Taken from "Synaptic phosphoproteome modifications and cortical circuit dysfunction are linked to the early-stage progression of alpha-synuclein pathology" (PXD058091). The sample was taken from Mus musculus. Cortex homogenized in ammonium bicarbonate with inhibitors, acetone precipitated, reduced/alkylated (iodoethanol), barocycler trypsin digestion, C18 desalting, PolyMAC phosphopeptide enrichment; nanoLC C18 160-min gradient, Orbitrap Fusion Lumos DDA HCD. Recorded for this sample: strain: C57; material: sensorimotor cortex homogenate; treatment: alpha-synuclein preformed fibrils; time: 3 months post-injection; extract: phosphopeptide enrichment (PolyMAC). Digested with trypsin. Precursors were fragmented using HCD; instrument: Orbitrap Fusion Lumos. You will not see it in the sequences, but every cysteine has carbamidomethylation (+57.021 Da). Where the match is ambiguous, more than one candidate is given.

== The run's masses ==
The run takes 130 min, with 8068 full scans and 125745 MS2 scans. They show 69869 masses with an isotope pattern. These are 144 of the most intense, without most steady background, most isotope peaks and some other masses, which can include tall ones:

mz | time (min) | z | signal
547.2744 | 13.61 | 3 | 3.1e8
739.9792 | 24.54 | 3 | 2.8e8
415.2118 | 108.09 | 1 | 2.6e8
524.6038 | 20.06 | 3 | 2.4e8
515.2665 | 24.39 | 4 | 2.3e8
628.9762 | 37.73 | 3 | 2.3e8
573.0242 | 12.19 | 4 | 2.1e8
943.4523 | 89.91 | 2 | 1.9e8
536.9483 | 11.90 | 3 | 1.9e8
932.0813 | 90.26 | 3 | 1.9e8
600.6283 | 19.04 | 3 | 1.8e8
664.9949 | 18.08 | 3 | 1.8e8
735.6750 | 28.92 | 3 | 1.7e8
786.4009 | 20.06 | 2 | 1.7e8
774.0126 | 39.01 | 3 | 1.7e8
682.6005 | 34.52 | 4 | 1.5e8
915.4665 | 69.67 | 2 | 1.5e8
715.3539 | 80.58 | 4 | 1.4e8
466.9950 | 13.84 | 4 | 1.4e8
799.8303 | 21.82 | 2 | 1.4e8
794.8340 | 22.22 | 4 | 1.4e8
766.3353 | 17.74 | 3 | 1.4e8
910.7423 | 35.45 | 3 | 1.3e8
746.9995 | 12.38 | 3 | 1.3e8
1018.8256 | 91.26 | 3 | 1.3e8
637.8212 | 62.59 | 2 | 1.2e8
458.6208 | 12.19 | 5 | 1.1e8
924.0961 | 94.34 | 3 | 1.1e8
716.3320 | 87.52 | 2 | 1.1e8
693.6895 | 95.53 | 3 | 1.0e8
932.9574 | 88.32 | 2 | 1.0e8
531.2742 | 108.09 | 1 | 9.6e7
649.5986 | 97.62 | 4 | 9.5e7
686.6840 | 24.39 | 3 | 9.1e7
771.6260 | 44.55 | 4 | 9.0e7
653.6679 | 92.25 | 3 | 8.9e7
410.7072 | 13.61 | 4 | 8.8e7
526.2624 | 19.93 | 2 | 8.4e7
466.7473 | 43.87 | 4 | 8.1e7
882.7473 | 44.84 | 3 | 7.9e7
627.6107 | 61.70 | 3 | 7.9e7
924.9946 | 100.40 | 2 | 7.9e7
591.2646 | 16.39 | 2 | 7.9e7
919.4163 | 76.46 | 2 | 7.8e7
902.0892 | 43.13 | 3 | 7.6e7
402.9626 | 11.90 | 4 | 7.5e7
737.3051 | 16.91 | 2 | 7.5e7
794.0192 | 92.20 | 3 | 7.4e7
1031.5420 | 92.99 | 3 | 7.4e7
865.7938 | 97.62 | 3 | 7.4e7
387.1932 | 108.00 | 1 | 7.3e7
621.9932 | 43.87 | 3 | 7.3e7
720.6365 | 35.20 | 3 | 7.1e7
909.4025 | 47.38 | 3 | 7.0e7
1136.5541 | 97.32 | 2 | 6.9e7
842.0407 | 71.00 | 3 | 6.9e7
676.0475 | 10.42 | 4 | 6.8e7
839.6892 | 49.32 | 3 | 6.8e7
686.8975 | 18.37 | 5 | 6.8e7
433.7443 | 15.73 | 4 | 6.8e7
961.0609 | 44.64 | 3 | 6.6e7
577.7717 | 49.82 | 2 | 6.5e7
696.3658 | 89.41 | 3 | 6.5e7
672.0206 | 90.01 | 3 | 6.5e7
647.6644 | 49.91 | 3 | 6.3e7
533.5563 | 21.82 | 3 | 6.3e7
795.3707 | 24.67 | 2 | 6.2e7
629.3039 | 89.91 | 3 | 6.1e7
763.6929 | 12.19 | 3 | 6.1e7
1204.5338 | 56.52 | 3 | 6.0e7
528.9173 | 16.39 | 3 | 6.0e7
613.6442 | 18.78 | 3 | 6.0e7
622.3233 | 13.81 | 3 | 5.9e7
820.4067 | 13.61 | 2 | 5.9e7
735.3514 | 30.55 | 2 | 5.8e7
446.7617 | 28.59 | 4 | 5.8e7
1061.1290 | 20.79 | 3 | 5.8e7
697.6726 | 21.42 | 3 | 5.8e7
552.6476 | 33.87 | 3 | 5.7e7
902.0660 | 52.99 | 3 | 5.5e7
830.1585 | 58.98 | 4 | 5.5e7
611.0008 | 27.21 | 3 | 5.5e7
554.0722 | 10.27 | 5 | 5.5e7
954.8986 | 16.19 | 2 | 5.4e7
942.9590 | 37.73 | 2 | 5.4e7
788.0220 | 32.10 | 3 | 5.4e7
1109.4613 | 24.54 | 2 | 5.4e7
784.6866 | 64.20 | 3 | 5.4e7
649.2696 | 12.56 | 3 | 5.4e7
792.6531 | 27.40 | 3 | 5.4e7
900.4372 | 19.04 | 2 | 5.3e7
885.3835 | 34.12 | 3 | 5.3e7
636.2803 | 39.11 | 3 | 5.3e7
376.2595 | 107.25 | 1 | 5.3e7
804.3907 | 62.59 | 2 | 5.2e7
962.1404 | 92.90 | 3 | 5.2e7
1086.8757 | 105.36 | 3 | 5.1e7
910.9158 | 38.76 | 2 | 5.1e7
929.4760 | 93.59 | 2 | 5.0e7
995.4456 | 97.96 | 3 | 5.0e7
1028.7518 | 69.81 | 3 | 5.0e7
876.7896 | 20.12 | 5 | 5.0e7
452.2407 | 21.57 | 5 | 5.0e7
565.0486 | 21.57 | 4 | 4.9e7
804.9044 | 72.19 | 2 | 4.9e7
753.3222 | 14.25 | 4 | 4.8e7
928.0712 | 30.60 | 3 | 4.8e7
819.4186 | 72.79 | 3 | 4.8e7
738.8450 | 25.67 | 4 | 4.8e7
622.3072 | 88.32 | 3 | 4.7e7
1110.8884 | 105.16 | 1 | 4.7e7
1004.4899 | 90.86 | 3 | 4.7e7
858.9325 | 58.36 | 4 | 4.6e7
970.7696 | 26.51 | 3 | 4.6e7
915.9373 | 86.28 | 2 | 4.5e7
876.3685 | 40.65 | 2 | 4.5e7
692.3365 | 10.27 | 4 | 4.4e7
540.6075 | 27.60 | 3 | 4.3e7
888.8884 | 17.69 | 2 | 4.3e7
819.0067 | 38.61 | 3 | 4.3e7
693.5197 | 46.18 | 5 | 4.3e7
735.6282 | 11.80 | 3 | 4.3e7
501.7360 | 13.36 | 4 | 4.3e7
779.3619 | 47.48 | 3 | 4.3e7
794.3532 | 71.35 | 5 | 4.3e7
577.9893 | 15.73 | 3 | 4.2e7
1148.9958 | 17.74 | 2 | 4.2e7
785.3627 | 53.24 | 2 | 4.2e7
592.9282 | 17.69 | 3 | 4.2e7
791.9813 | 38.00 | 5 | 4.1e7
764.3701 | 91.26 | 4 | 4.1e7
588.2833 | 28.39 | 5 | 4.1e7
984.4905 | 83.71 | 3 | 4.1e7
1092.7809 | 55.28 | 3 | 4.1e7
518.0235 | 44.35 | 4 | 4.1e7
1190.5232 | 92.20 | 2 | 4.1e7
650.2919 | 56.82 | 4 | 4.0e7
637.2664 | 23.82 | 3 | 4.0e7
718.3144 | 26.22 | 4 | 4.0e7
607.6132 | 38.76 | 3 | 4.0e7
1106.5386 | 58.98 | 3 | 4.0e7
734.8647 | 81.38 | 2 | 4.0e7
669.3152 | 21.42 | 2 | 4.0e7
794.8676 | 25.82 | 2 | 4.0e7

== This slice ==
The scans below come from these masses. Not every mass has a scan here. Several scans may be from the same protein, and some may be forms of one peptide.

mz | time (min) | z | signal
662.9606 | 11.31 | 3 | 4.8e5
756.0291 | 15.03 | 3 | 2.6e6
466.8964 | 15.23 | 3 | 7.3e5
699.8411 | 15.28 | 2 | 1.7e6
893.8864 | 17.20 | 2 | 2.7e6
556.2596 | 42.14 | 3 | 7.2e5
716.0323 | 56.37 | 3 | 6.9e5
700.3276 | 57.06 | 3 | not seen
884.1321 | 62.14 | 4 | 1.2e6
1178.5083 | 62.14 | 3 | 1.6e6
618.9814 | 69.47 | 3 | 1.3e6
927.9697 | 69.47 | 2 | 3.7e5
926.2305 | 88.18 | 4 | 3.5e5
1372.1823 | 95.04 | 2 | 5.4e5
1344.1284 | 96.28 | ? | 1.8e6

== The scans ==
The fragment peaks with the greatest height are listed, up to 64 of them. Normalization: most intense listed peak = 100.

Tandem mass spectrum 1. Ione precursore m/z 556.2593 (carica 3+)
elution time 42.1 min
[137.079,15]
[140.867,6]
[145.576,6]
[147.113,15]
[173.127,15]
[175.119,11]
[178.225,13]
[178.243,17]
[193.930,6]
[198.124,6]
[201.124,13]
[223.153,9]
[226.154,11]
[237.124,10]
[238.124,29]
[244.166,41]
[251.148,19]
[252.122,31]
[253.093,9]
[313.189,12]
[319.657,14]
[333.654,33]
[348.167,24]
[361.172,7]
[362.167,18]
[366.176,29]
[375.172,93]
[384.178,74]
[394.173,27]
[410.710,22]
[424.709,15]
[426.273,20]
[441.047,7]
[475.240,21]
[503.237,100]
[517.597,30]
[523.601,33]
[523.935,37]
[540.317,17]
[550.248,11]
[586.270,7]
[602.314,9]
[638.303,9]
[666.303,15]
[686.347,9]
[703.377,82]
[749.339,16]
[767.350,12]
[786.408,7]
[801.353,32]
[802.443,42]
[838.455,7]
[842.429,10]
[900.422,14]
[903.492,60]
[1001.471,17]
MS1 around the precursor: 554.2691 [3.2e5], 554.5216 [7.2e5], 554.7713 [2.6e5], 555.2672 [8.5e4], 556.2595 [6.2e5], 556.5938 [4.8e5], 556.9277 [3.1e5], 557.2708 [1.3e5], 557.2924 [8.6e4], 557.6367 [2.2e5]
Best candidate: HLDHYTVYNLS(ph)PK, probability 0.99
From: Auxilin (Dnajc6, Q80TZ3)
What each peak is:
y1: 147.113
y2: 244.166
y6: 801.353
y7: 900.422
y8: 1001.471
b2: 251.148
b3: 366.176
b4: 503.237
b4^2: 252.122
b5: 666.303
b5^2: 333.654
b6: 767.350
b6^2: 384.178
y2-H2O: 226.154
y3-H3PO4: 313.189
y4-H3PO4: 426.273
y5-H3PO4: 540.317
y6-H3PO4: 703.377
y7-H3PO4: 802.443
y8-H3PO4: 903.492
y10-H3PO4^2: 602.314
b3-H2O: 348.167
b6-H2O: 749.339
b6-H2O^2: 375.172
b7-H2O^2: 424.709
a2: 223.153
a4: 475.240
a5: 638.303
prec-H3PO4^3: 523.601
internal TV-CO: 173.127
internal TV: 201.124
internal DH: 253.093
prec-H3PO4^3+i: 523.935

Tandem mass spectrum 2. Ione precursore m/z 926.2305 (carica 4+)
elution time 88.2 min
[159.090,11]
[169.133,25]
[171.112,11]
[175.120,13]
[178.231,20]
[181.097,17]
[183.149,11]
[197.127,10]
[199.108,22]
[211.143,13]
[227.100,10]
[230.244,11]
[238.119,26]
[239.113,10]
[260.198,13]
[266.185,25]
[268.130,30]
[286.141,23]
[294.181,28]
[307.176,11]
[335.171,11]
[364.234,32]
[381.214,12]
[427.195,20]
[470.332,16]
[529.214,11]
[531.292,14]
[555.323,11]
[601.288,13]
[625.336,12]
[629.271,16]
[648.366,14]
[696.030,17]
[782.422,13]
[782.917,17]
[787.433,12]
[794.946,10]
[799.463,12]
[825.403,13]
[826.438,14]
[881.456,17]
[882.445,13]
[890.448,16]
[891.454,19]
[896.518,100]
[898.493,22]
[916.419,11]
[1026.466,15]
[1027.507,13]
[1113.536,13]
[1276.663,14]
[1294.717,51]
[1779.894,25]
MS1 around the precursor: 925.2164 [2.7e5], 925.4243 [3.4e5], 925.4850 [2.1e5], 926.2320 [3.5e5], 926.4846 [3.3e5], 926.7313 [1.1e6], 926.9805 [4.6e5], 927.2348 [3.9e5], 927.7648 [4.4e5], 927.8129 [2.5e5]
Best candidate: LIHTLDDRTQLWASEPGT(ph)PPVPTSLPSQNPILK, probability 0.90
From: Serrate RNA effector molecule homolog (Srrt, Q99MR6)
What each peak is:
y2: 260.198
y4: 470.332
y7: 799.463
y8: 896.518
y12: 1294.717
b3: 364.234
b13^2: 782.422
b15: 1779.894
b15^2: 890.448
b15-H2O^2: 881.456
internal PTS-H2O: 268.130
internal PTS: 286.141
internal PPV: 294.181
internal PSQN: 427.195
internal PGT(ph)PPV: 629.271
W immonium: 159.090

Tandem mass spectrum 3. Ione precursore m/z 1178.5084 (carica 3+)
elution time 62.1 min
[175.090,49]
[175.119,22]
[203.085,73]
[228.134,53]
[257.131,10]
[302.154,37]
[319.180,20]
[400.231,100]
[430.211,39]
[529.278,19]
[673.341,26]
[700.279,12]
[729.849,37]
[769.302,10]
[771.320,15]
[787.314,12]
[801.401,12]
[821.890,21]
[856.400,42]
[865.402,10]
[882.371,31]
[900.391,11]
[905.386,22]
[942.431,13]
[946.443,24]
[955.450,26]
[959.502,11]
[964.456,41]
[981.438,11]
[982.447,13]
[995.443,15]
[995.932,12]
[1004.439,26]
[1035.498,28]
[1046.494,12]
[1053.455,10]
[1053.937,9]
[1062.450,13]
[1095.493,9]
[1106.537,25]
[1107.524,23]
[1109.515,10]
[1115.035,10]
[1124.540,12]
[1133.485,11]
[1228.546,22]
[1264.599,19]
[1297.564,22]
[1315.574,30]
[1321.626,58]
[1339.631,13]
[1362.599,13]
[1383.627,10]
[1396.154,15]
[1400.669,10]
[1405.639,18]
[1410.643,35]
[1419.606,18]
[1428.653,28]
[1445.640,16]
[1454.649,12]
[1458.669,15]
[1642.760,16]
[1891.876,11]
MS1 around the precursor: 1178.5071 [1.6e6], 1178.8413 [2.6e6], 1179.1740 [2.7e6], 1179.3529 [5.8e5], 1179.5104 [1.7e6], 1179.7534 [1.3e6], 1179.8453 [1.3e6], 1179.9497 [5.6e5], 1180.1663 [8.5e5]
Best candidate: AMVQVSDQTMHSIPTS(ph)PSHGSAAAYQGFS(ph)PQR, probability 0.90; else AMVQVSDQTMHSIPT(ph)SPSHGSAAAYQGFS(ph)PQR, probability 0.10
From: Pleckstrin homology domain containing, family A member 5 (Plekha5, E9Q6H8)
What each peak is, taking the likeliest candidate:
y1: 175.119
y3: 400.231
y6: 771.320
y8: 1062.450
y9: 1133.485
y12: 1362.599
y13: 1419.606
b2: 203.085
b3: 302.154
b4: 430.211
b5: 529.278
b11: 1228.546
b12: 1315.574
b13: 1428.653
y6-H3PO4: 673.341
y7-H3PO4: 801.401
y8-H3PO4: 964.456
y9-H3PO4: 1035.498
y10-H3PO4: 1106.537
y12-H3PO4: 1264.599
y13-H3PO4: 1321.626
y14-H3PO4: 1458.669
y14-H3PO4^2: 729.849
y16-H3PO4: 1642.760
y16-H3PO4^2: 821.890
y17-H3PO4^2: 905.386
y19-H3PO4^2: 1004.439
b9-H2O: 942.431
b12-H2O: 1297.564
b13-H2O: 1410.643
a2: 175.090
a13: 1400.669
internal VQ: 228.134

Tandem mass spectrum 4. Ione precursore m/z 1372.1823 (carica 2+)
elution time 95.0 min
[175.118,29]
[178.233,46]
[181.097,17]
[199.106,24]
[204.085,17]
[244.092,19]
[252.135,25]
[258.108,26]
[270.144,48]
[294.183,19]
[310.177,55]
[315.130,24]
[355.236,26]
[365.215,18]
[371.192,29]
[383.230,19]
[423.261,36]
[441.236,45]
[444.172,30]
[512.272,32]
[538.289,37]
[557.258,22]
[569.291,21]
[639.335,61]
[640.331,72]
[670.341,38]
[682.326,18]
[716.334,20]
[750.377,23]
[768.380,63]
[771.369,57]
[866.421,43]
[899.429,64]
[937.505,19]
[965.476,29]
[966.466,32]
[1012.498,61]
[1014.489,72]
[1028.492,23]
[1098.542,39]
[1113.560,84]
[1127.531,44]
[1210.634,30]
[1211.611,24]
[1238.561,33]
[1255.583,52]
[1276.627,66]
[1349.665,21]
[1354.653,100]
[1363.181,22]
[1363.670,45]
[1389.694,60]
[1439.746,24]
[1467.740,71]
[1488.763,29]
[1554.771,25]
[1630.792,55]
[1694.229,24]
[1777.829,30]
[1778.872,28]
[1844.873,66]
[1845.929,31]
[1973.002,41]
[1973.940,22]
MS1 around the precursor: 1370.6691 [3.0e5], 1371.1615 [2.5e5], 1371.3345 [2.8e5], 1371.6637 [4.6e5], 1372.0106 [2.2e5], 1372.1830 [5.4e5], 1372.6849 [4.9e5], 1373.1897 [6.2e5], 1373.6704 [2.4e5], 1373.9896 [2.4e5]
Best candidate: APTIEQMKDVYIVQDLMETDLYK, probability 0.99
From: Mitogen-activated protein kinase 1 (Mapk1, P63085)
What each peak is:
y2: 310.177
y3: 423.261
y4: 538.289
y5: 639.335
y6: 768.380
y7: 899.429
y8: 1012.498
y9: 1127.531
y10: 1255.583
y11: 1354.653
y12: 1467.740
y13: 1630.792
y15: 1844.873
y16: 1973.002
b3: 270.144
b4: 383.230
b5: 512.272
b6: 640.331
b7: 771.369
b9: 1014.489
b10: 1113.560
b11: 1276.627
b12: 1389.694
b13: 1488.763
b15^2: 866.421
y6-H2O: 750.377
y10-NH3: 1238.561
b3-H2O: 252.135
b4-H2O: 365.215
a4: 355.236
prec-H2O^2: 1363.181
prec-NH3^2: 1363.670
internal PT-H2O: 181.097
internal PT: 199.106
internal QD: 244.092
internal EQ: 258.108
internal IEQ: 371.192
internal PTIE: 441.236
internal PTIEQ: 569.291
Probable co-eluting peptide: ADQELLMYSHDNIICGITSVAFSR (2+), giving y1 175.118, b3 315.130, b4 444.172, b5 557.258, b6 670.341, y9 937.505

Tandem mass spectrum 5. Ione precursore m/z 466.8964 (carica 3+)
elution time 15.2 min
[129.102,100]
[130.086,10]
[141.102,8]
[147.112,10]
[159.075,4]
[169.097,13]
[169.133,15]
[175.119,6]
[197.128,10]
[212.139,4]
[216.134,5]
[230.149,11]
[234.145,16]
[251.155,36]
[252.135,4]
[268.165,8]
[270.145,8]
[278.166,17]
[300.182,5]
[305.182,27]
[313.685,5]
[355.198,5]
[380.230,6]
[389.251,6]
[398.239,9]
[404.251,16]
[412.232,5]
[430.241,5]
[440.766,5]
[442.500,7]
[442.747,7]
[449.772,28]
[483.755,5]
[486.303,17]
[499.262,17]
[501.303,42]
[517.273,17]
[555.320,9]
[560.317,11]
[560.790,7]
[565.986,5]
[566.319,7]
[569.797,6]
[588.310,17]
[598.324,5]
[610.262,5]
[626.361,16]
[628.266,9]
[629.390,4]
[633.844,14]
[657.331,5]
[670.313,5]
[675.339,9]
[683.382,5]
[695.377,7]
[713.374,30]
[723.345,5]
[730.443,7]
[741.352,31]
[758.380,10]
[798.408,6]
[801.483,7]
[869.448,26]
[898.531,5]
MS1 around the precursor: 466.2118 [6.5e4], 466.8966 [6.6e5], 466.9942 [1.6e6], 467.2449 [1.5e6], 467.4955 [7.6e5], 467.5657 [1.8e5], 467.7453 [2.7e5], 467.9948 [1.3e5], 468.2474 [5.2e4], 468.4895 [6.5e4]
Best candidate: RTATSASAS(ph)PTLR, probability 0.99
From: Auxilin (Dnajc6, Q80TZ3)
What each peak is:
y1: 175.119
y3: 389.251
y4: 486.303
b4: 430.241
b5: 517.273
b6: 588.310
b7: 675.339
y5-H3PO4: 555.320
y5-H3PO4^2: 278.166
y6-H3PO4: 626.361
y6-H3PO4^2: 313.685
b4-H2O: 412.232
b5-H2O: 499.262
b7-H2O: 657.331
a6: 560.317

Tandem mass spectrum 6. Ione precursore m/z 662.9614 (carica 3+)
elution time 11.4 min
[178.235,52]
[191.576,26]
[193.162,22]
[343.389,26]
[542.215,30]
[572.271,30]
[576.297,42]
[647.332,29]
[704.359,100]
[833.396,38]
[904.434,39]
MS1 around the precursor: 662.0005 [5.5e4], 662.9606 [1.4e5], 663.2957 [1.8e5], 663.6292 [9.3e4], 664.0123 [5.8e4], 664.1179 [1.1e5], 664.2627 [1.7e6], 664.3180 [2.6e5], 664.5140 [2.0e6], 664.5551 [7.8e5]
Best candidate: S(ph)KKESGEGAEAEGATAEGAK, probability 0.60; else SKKES(ph)GEGAEAEGATAEGAK, probability 0.30
From: Myristoylated alanine-rich C-kinase substrate (Marcks, P26645)
What each peak is, taking the likeliest candidate:
y6: 576.297
y7: 647.332
y8: 704.359
y9: 833.396
y10: 904.434
b10^2: 542.215
y13-H2O^2: 572.271

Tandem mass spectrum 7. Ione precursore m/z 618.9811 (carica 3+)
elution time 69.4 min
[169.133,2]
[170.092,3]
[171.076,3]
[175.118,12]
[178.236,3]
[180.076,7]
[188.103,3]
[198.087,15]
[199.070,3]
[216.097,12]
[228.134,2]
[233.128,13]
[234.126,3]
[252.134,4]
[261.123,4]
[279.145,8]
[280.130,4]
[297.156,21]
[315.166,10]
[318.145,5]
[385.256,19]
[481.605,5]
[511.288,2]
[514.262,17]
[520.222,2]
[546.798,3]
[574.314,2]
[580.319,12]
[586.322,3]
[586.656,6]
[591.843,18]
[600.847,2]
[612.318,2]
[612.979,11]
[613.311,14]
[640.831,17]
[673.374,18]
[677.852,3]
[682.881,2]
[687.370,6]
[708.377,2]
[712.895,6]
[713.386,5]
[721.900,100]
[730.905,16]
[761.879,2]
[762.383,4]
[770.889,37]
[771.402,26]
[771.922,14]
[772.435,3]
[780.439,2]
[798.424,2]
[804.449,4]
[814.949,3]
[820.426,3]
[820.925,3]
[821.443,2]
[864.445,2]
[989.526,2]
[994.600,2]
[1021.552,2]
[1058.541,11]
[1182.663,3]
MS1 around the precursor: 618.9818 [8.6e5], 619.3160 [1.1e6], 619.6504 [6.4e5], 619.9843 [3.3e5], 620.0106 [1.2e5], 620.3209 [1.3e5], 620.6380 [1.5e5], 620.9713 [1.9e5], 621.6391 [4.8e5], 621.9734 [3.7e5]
Best candidate: QSVPYGMATVIRS(ph)PLR, probability 0.95
From: Junctophilin-1 (Jph1, Q9ET80)
What each peak is:
y1: 175.118
y3: 385.256
y6: 821.443
y8: 1021.552
y8^2: 511.288
y9^2: 546.798
y10^2: 612.318
y11^2: 640.831
y13^2: 770.889
y13^3: 514.262
y14^2: 820.426
b2: 216.097
b3: 315.166
y9-H3PO4: 994.600
y11-H3PO4: 1182.663
y11-H3PO4^2: 591.843
y12-H3PO4^2: 673.374
y13-H3PO4^2: 721.900
y13-H2O^2: 761.879
y13-NH3^2: 762.383
y15-H3PO4^2: 814.949
b2-H2O: 198.087
b2-NH3: 199.070
b3-H2O: 297.156
a2: 188.103
prec-H3PO4^3: 586.322
prec-H2O^3: 612.979
prec-NH3^3: 613.311
internal PY-CO: 233.128
internal PY: 261.123
internal PYG: 318.145
internal PYGMA: 520.222
y14^2+i: 820.925

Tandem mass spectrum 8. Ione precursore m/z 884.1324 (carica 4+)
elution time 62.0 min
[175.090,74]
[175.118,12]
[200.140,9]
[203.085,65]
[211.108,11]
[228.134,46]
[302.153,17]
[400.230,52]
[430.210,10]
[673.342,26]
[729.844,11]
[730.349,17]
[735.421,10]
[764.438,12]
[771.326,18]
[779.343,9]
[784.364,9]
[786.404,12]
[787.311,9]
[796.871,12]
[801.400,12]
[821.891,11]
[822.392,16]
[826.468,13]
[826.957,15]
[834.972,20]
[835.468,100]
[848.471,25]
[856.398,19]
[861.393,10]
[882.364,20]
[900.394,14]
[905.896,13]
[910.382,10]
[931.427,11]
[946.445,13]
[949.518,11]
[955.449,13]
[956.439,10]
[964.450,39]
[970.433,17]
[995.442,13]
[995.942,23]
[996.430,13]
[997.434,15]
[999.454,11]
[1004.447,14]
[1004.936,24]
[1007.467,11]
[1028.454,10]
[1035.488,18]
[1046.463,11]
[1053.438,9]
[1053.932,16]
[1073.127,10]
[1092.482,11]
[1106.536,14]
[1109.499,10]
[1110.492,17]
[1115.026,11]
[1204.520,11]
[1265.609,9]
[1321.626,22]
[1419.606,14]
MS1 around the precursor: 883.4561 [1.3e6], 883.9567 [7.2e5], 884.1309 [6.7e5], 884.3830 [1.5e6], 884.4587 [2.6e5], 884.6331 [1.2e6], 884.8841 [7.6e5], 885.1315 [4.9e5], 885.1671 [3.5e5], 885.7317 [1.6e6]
Same neutral mass as scan 3, in a different charge state and at about the same time. Recurring here: that scan's b2, b3, b4, y1, y3, y6 and y13.
Best candidate: AMVQVSDQTMHSIPTS(ph)PSHGSAAAYQGFS(ph)PQR, probability 0.75; else AMVQVSDQTMHSIPT(ph)SPSHGSAAAYQGFS(ph)PQR, probability 0.10
From: Pleckstrin homology domain containing, family A member 5 (Plekha5, E9Q6H8)
What each peak is, taking the likeliest candidate:
y1: 175.118
y3: 400.230
y6: 771.326
y10: 1204.520
y13: 1419.606
y19^2: 1053.438
b2: 203.085
b3: 302.153
b4: 430.210
y6-H3PO4: 673.342
y7-H3PO4: 801.400
y7-NH3: 882.364
y8-H3PO4: 964.450
y9-H3PO4: 1035.488
y10-H3PO4: 1106.536
y13-H3PO4: 1321.626
y14-H3PO4^2: 729.844
y16-H3PO4^2: 821.891
y19-H3PO4^2: 1004.447
a2: 175.090
internal VQ-CO: 200.140
internal VQ: 228.134
y14-H3PO4^2+i: 730.349
y16-H3PO4^2+i: 822.392
y19^2+i: 1053.932

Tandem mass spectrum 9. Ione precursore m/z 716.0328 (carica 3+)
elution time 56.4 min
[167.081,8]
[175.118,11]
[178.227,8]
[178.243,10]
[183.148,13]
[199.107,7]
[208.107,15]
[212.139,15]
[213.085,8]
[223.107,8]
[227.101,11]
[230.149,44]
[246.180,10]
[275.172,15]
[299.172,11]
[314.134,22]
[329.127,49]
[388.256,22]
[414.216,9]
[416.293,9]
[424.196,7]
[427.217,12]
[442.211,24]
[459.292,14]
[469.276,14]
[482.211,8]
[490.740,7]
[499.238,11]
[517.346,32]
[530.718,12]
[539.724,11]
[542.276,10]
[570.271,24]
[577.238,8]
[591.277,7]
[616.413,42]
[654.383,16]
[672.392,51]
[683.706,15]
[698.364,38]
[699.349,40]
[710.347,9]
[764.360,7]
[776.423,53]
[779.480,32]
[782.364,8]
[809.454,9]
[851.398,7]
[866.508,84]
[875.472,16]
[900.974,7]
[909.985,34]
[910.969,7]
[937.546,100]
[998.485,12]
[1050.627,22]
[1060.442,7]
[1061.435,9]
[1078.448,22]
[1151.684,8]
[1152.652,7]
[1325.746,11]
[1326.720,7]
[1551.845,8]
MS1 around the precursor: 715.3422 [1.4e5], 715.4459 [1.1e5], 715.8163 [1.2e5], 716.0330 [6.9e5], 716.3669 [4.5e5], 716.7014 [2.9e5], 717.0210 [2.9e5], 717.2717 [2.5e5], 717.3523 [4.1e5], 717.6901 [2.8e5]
Best candidate: TKS(ph)PTPESSTIASYVTLRK, probability 0.98
From: Pleckstrin homology domain containing, family A member 5 (Plekha5, E9Q6H8)
What each peak is:
y3: 416.293
y4: 517.346
y5: 616.413
y6: 779.480
y7: 866.508
y8: 937.546
y8^2: 469.276
y9: 1050.627
y10: 1151.684
y12: 1325.746
y14: 1551.845
y14^2: 776.423
y16^2: 875.472
b2: 230.149
y17-H3PO4^2: 909.985
b2-H2O: 212.139
b3-H3PO4: 299.172
b5-H2O: 577.238
b10-H3PO4: 998.485
b10-H2O: 1078.448
b10-H2O^2: 539.724
prec-NH3^3: 710.347
internal PT: 199.107
internal PE: 227.101
internal PES: 314.134

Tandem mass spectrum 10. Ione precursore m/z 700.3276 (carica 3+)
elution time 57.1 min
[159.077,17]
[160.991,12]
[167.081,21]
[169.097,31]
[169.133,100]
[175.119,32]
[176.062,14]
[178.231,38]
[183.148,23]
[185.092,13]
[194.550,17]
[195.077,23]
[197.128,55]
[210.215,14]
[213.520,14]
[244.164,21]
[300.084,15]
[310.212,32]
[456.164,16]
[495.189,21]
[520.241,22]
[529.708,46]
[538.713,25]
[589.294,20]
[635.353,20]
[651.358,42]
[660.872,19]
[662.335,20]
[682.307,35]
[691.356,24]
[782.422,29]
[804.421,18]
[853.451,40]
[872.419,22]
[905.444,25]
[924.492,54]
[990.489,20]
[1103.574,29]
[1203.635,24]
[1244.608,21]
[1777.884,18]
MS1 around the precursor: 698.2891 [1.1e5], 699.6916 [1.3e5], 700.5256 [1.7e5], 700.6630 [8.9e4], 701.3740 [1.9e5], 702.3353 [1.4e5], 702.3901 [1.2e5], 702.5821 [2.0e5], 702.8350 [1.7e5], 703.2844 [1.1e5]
Best candidate: RAS(ph)PHSSGESVAAFSLYPR, probability 0.60; else RASPHS(ph)SGESVAAFSLYPR, probability 0.15; else RASPHSS(ph)GESVAAFSLYPR, probability 0.10
From: Potassium/sodium hyperpolarization-activated cyclic nucleotide-gated channel 4 (Hcn4, O70507)
What each peak is, taking the likeliest candidate:
y1: 175.119
y5: 635.353
y6: 782.422
y7: 853.451
y8: 924.492
b9^2: 495.189
b10^2: 538.713
b10-H2O^2: 529.708

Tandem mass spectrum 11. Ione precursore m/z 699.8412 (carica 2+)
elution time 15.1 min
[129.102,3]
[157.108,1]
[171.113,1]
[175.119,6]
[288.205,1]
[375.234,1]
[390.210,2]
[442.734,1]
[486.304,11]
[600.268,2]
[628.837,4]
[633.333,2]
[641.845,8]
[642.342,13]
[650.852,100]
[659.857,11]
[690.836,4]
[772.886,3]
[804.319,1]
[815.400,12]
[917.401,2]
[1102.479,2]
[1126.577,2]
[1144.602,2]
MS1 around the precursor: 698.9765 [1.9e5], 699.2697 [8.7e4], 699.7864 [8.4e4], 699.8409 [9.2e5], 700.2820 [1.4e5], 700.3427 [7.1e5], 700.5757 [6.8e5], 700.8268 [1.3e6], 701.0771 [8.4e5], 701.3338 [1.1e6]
Best candidate: RTATSASAS(ph)PTLR, probability 0.55; else RTATSAS(ph)ASPTLR, probability 0.15; else RTATS(ph)ASASPTLR, probability 0.10; else RT(ph)ATSASASPTLR, probability 0.05
From: Auxilin (Dnajc6, Q80TZ3)
What each peak is, taking the likeliest candidate:
y1: 175.119
y2: 288.205
y4: 486.304
y1-H2O: 157.108
y12-H3PO4: 1144.602
b9-H3PO4: 815.400
b12-H3PO4: 1126.577
prec-H3PO4^2: 650.852
prec-H2O^2: 690.836

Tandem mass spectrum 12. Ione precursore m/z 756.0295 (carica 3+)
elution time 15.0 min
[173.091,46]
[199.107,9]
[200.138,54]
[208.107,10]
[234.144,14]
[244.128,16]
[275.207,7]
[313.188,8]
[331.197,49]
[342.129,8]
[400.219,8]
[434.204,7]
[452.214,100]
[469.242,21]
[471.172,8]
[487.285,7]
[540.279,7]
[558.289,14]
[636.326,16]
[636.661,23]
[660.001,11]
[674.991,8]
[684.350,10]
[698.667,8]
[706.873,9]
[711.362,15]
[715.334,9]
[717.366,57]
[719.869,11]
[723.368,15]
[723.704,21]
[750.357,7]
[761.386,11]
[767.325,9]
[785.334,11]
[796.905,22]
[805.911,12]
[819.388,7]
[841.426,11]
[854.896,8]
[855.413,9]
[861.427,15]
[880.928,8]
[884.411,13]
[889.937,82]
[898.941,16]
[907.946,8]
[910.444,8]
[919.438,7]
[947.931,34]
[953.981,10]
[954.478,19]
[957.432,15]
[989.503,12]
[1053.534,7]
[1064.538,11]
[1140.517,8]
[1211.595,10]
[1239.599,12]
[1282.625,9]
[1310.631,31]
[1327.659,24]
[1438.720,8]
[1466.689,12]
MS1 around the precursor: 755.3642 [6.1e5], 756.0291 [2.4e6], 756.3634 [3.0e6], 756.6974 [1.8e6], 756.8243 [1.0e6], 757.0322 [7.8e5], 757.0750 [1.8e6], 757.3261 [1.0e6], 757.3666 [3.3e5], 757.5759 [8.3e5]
Best candidate: TAAKGEATAERPGEAAVASS(ph)PSK, probability 0.95
From: Myristoylated alanine-rich C-kinase substrate (Marcks, P26645)
What each peak is:
y2: 234.144
y3: 331.197
y16^2: 819.388
y17^2: 854.896
y19^2: 947.931
y20^3: 674.991
y21^3: 698.667
b2: 173.091
b3: 244.128
b6: 558.289
b17^2: 805.911
b18^2: 841.426
y3-H2O: 313.188
y4-H3PO4: 400.219
y14-H3PO4^2: 684.350
y15-H3PO4: 1438.720
y15-H3PO4^2: 719.869
y19-H3PO4^2: 898.941
b6-H2O: 540.279
b17-H2O^2: 796.905
prec-H3PO4^3: 723.368
prec-NH3^3: 750.357
prec-H3PO4^3+i: 723.704

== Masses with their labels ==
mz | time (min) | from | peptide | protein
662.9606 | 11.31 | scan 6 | S(ph)KKESGEGAEAEGATAEGAK (site uncertain) | Marcks
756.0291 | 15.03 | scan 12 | TAAKGEATAERPGEAAVASS(ph)PSK | Marcks
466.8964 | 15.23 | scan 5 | RTATSASAS(ph)PTLR | Dnajc6
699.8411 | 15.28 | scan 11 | RTATSASAS(ph)PTLR (site uncertain) | Dnajc6
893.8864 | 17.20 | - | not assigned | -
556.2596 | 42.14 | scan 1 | HLDHYTVYNLS(ph)PK | Dnajc6
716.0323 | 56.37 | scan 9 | TKS(ph)PTPESSTIASYVTLRK | Plekha5
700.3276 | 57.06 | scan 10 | RAS(ph)PHSSGESVAAFSLYPR (site uncertain) | Hcn4
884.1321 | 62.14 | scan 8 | AMVQVSDQTMHSIPTS(ph)PSHGSAAAYQGFS(ph)PQR (site uncertain) | Plekha5
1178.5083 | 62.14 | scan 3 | AMVQVSDQTMHSIPTS(ph)PSHGSAAAYQGFS(ph)PQR (site uncertain) | Plekha5
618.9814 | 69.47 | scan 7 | QSVPYGMATVIRS(ph)PLR | Jph1
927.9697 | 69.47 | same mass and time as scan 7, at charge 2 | QSVPYGMATVIRS(ph)PLR | Jph1
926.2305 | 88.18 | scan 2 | LIHTLDDRTQLWASEPGT(ph)PPVPTSLPSQNPILK | Srrt
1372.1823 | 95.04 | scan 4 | APTIEQMKDVYIVQDLMETDLYK | Mapk1
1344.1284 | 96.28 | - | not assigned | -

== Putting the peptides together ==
- Scans 1, 5 and 11: 2 peptides of Auxilin (Dnajc6, Q80TZ3). These scans cover residues 127-139 and 587-599 of its 938 residues.
- Scans 3, 8 and 9: 2 peptides of Pleckstrin homology domain containing, family A member 5 (Plekha5, E9Q6H8). These scans cover residues 535-566 and 1018-1036 of its 1269 residues.
- Scans 6 and 12: 2 peptides of Myristoylated alanine-rich C-kinase substrate (Marcks, P26645). These scans cover residues 8-30 and 167-186 of its 309 residues.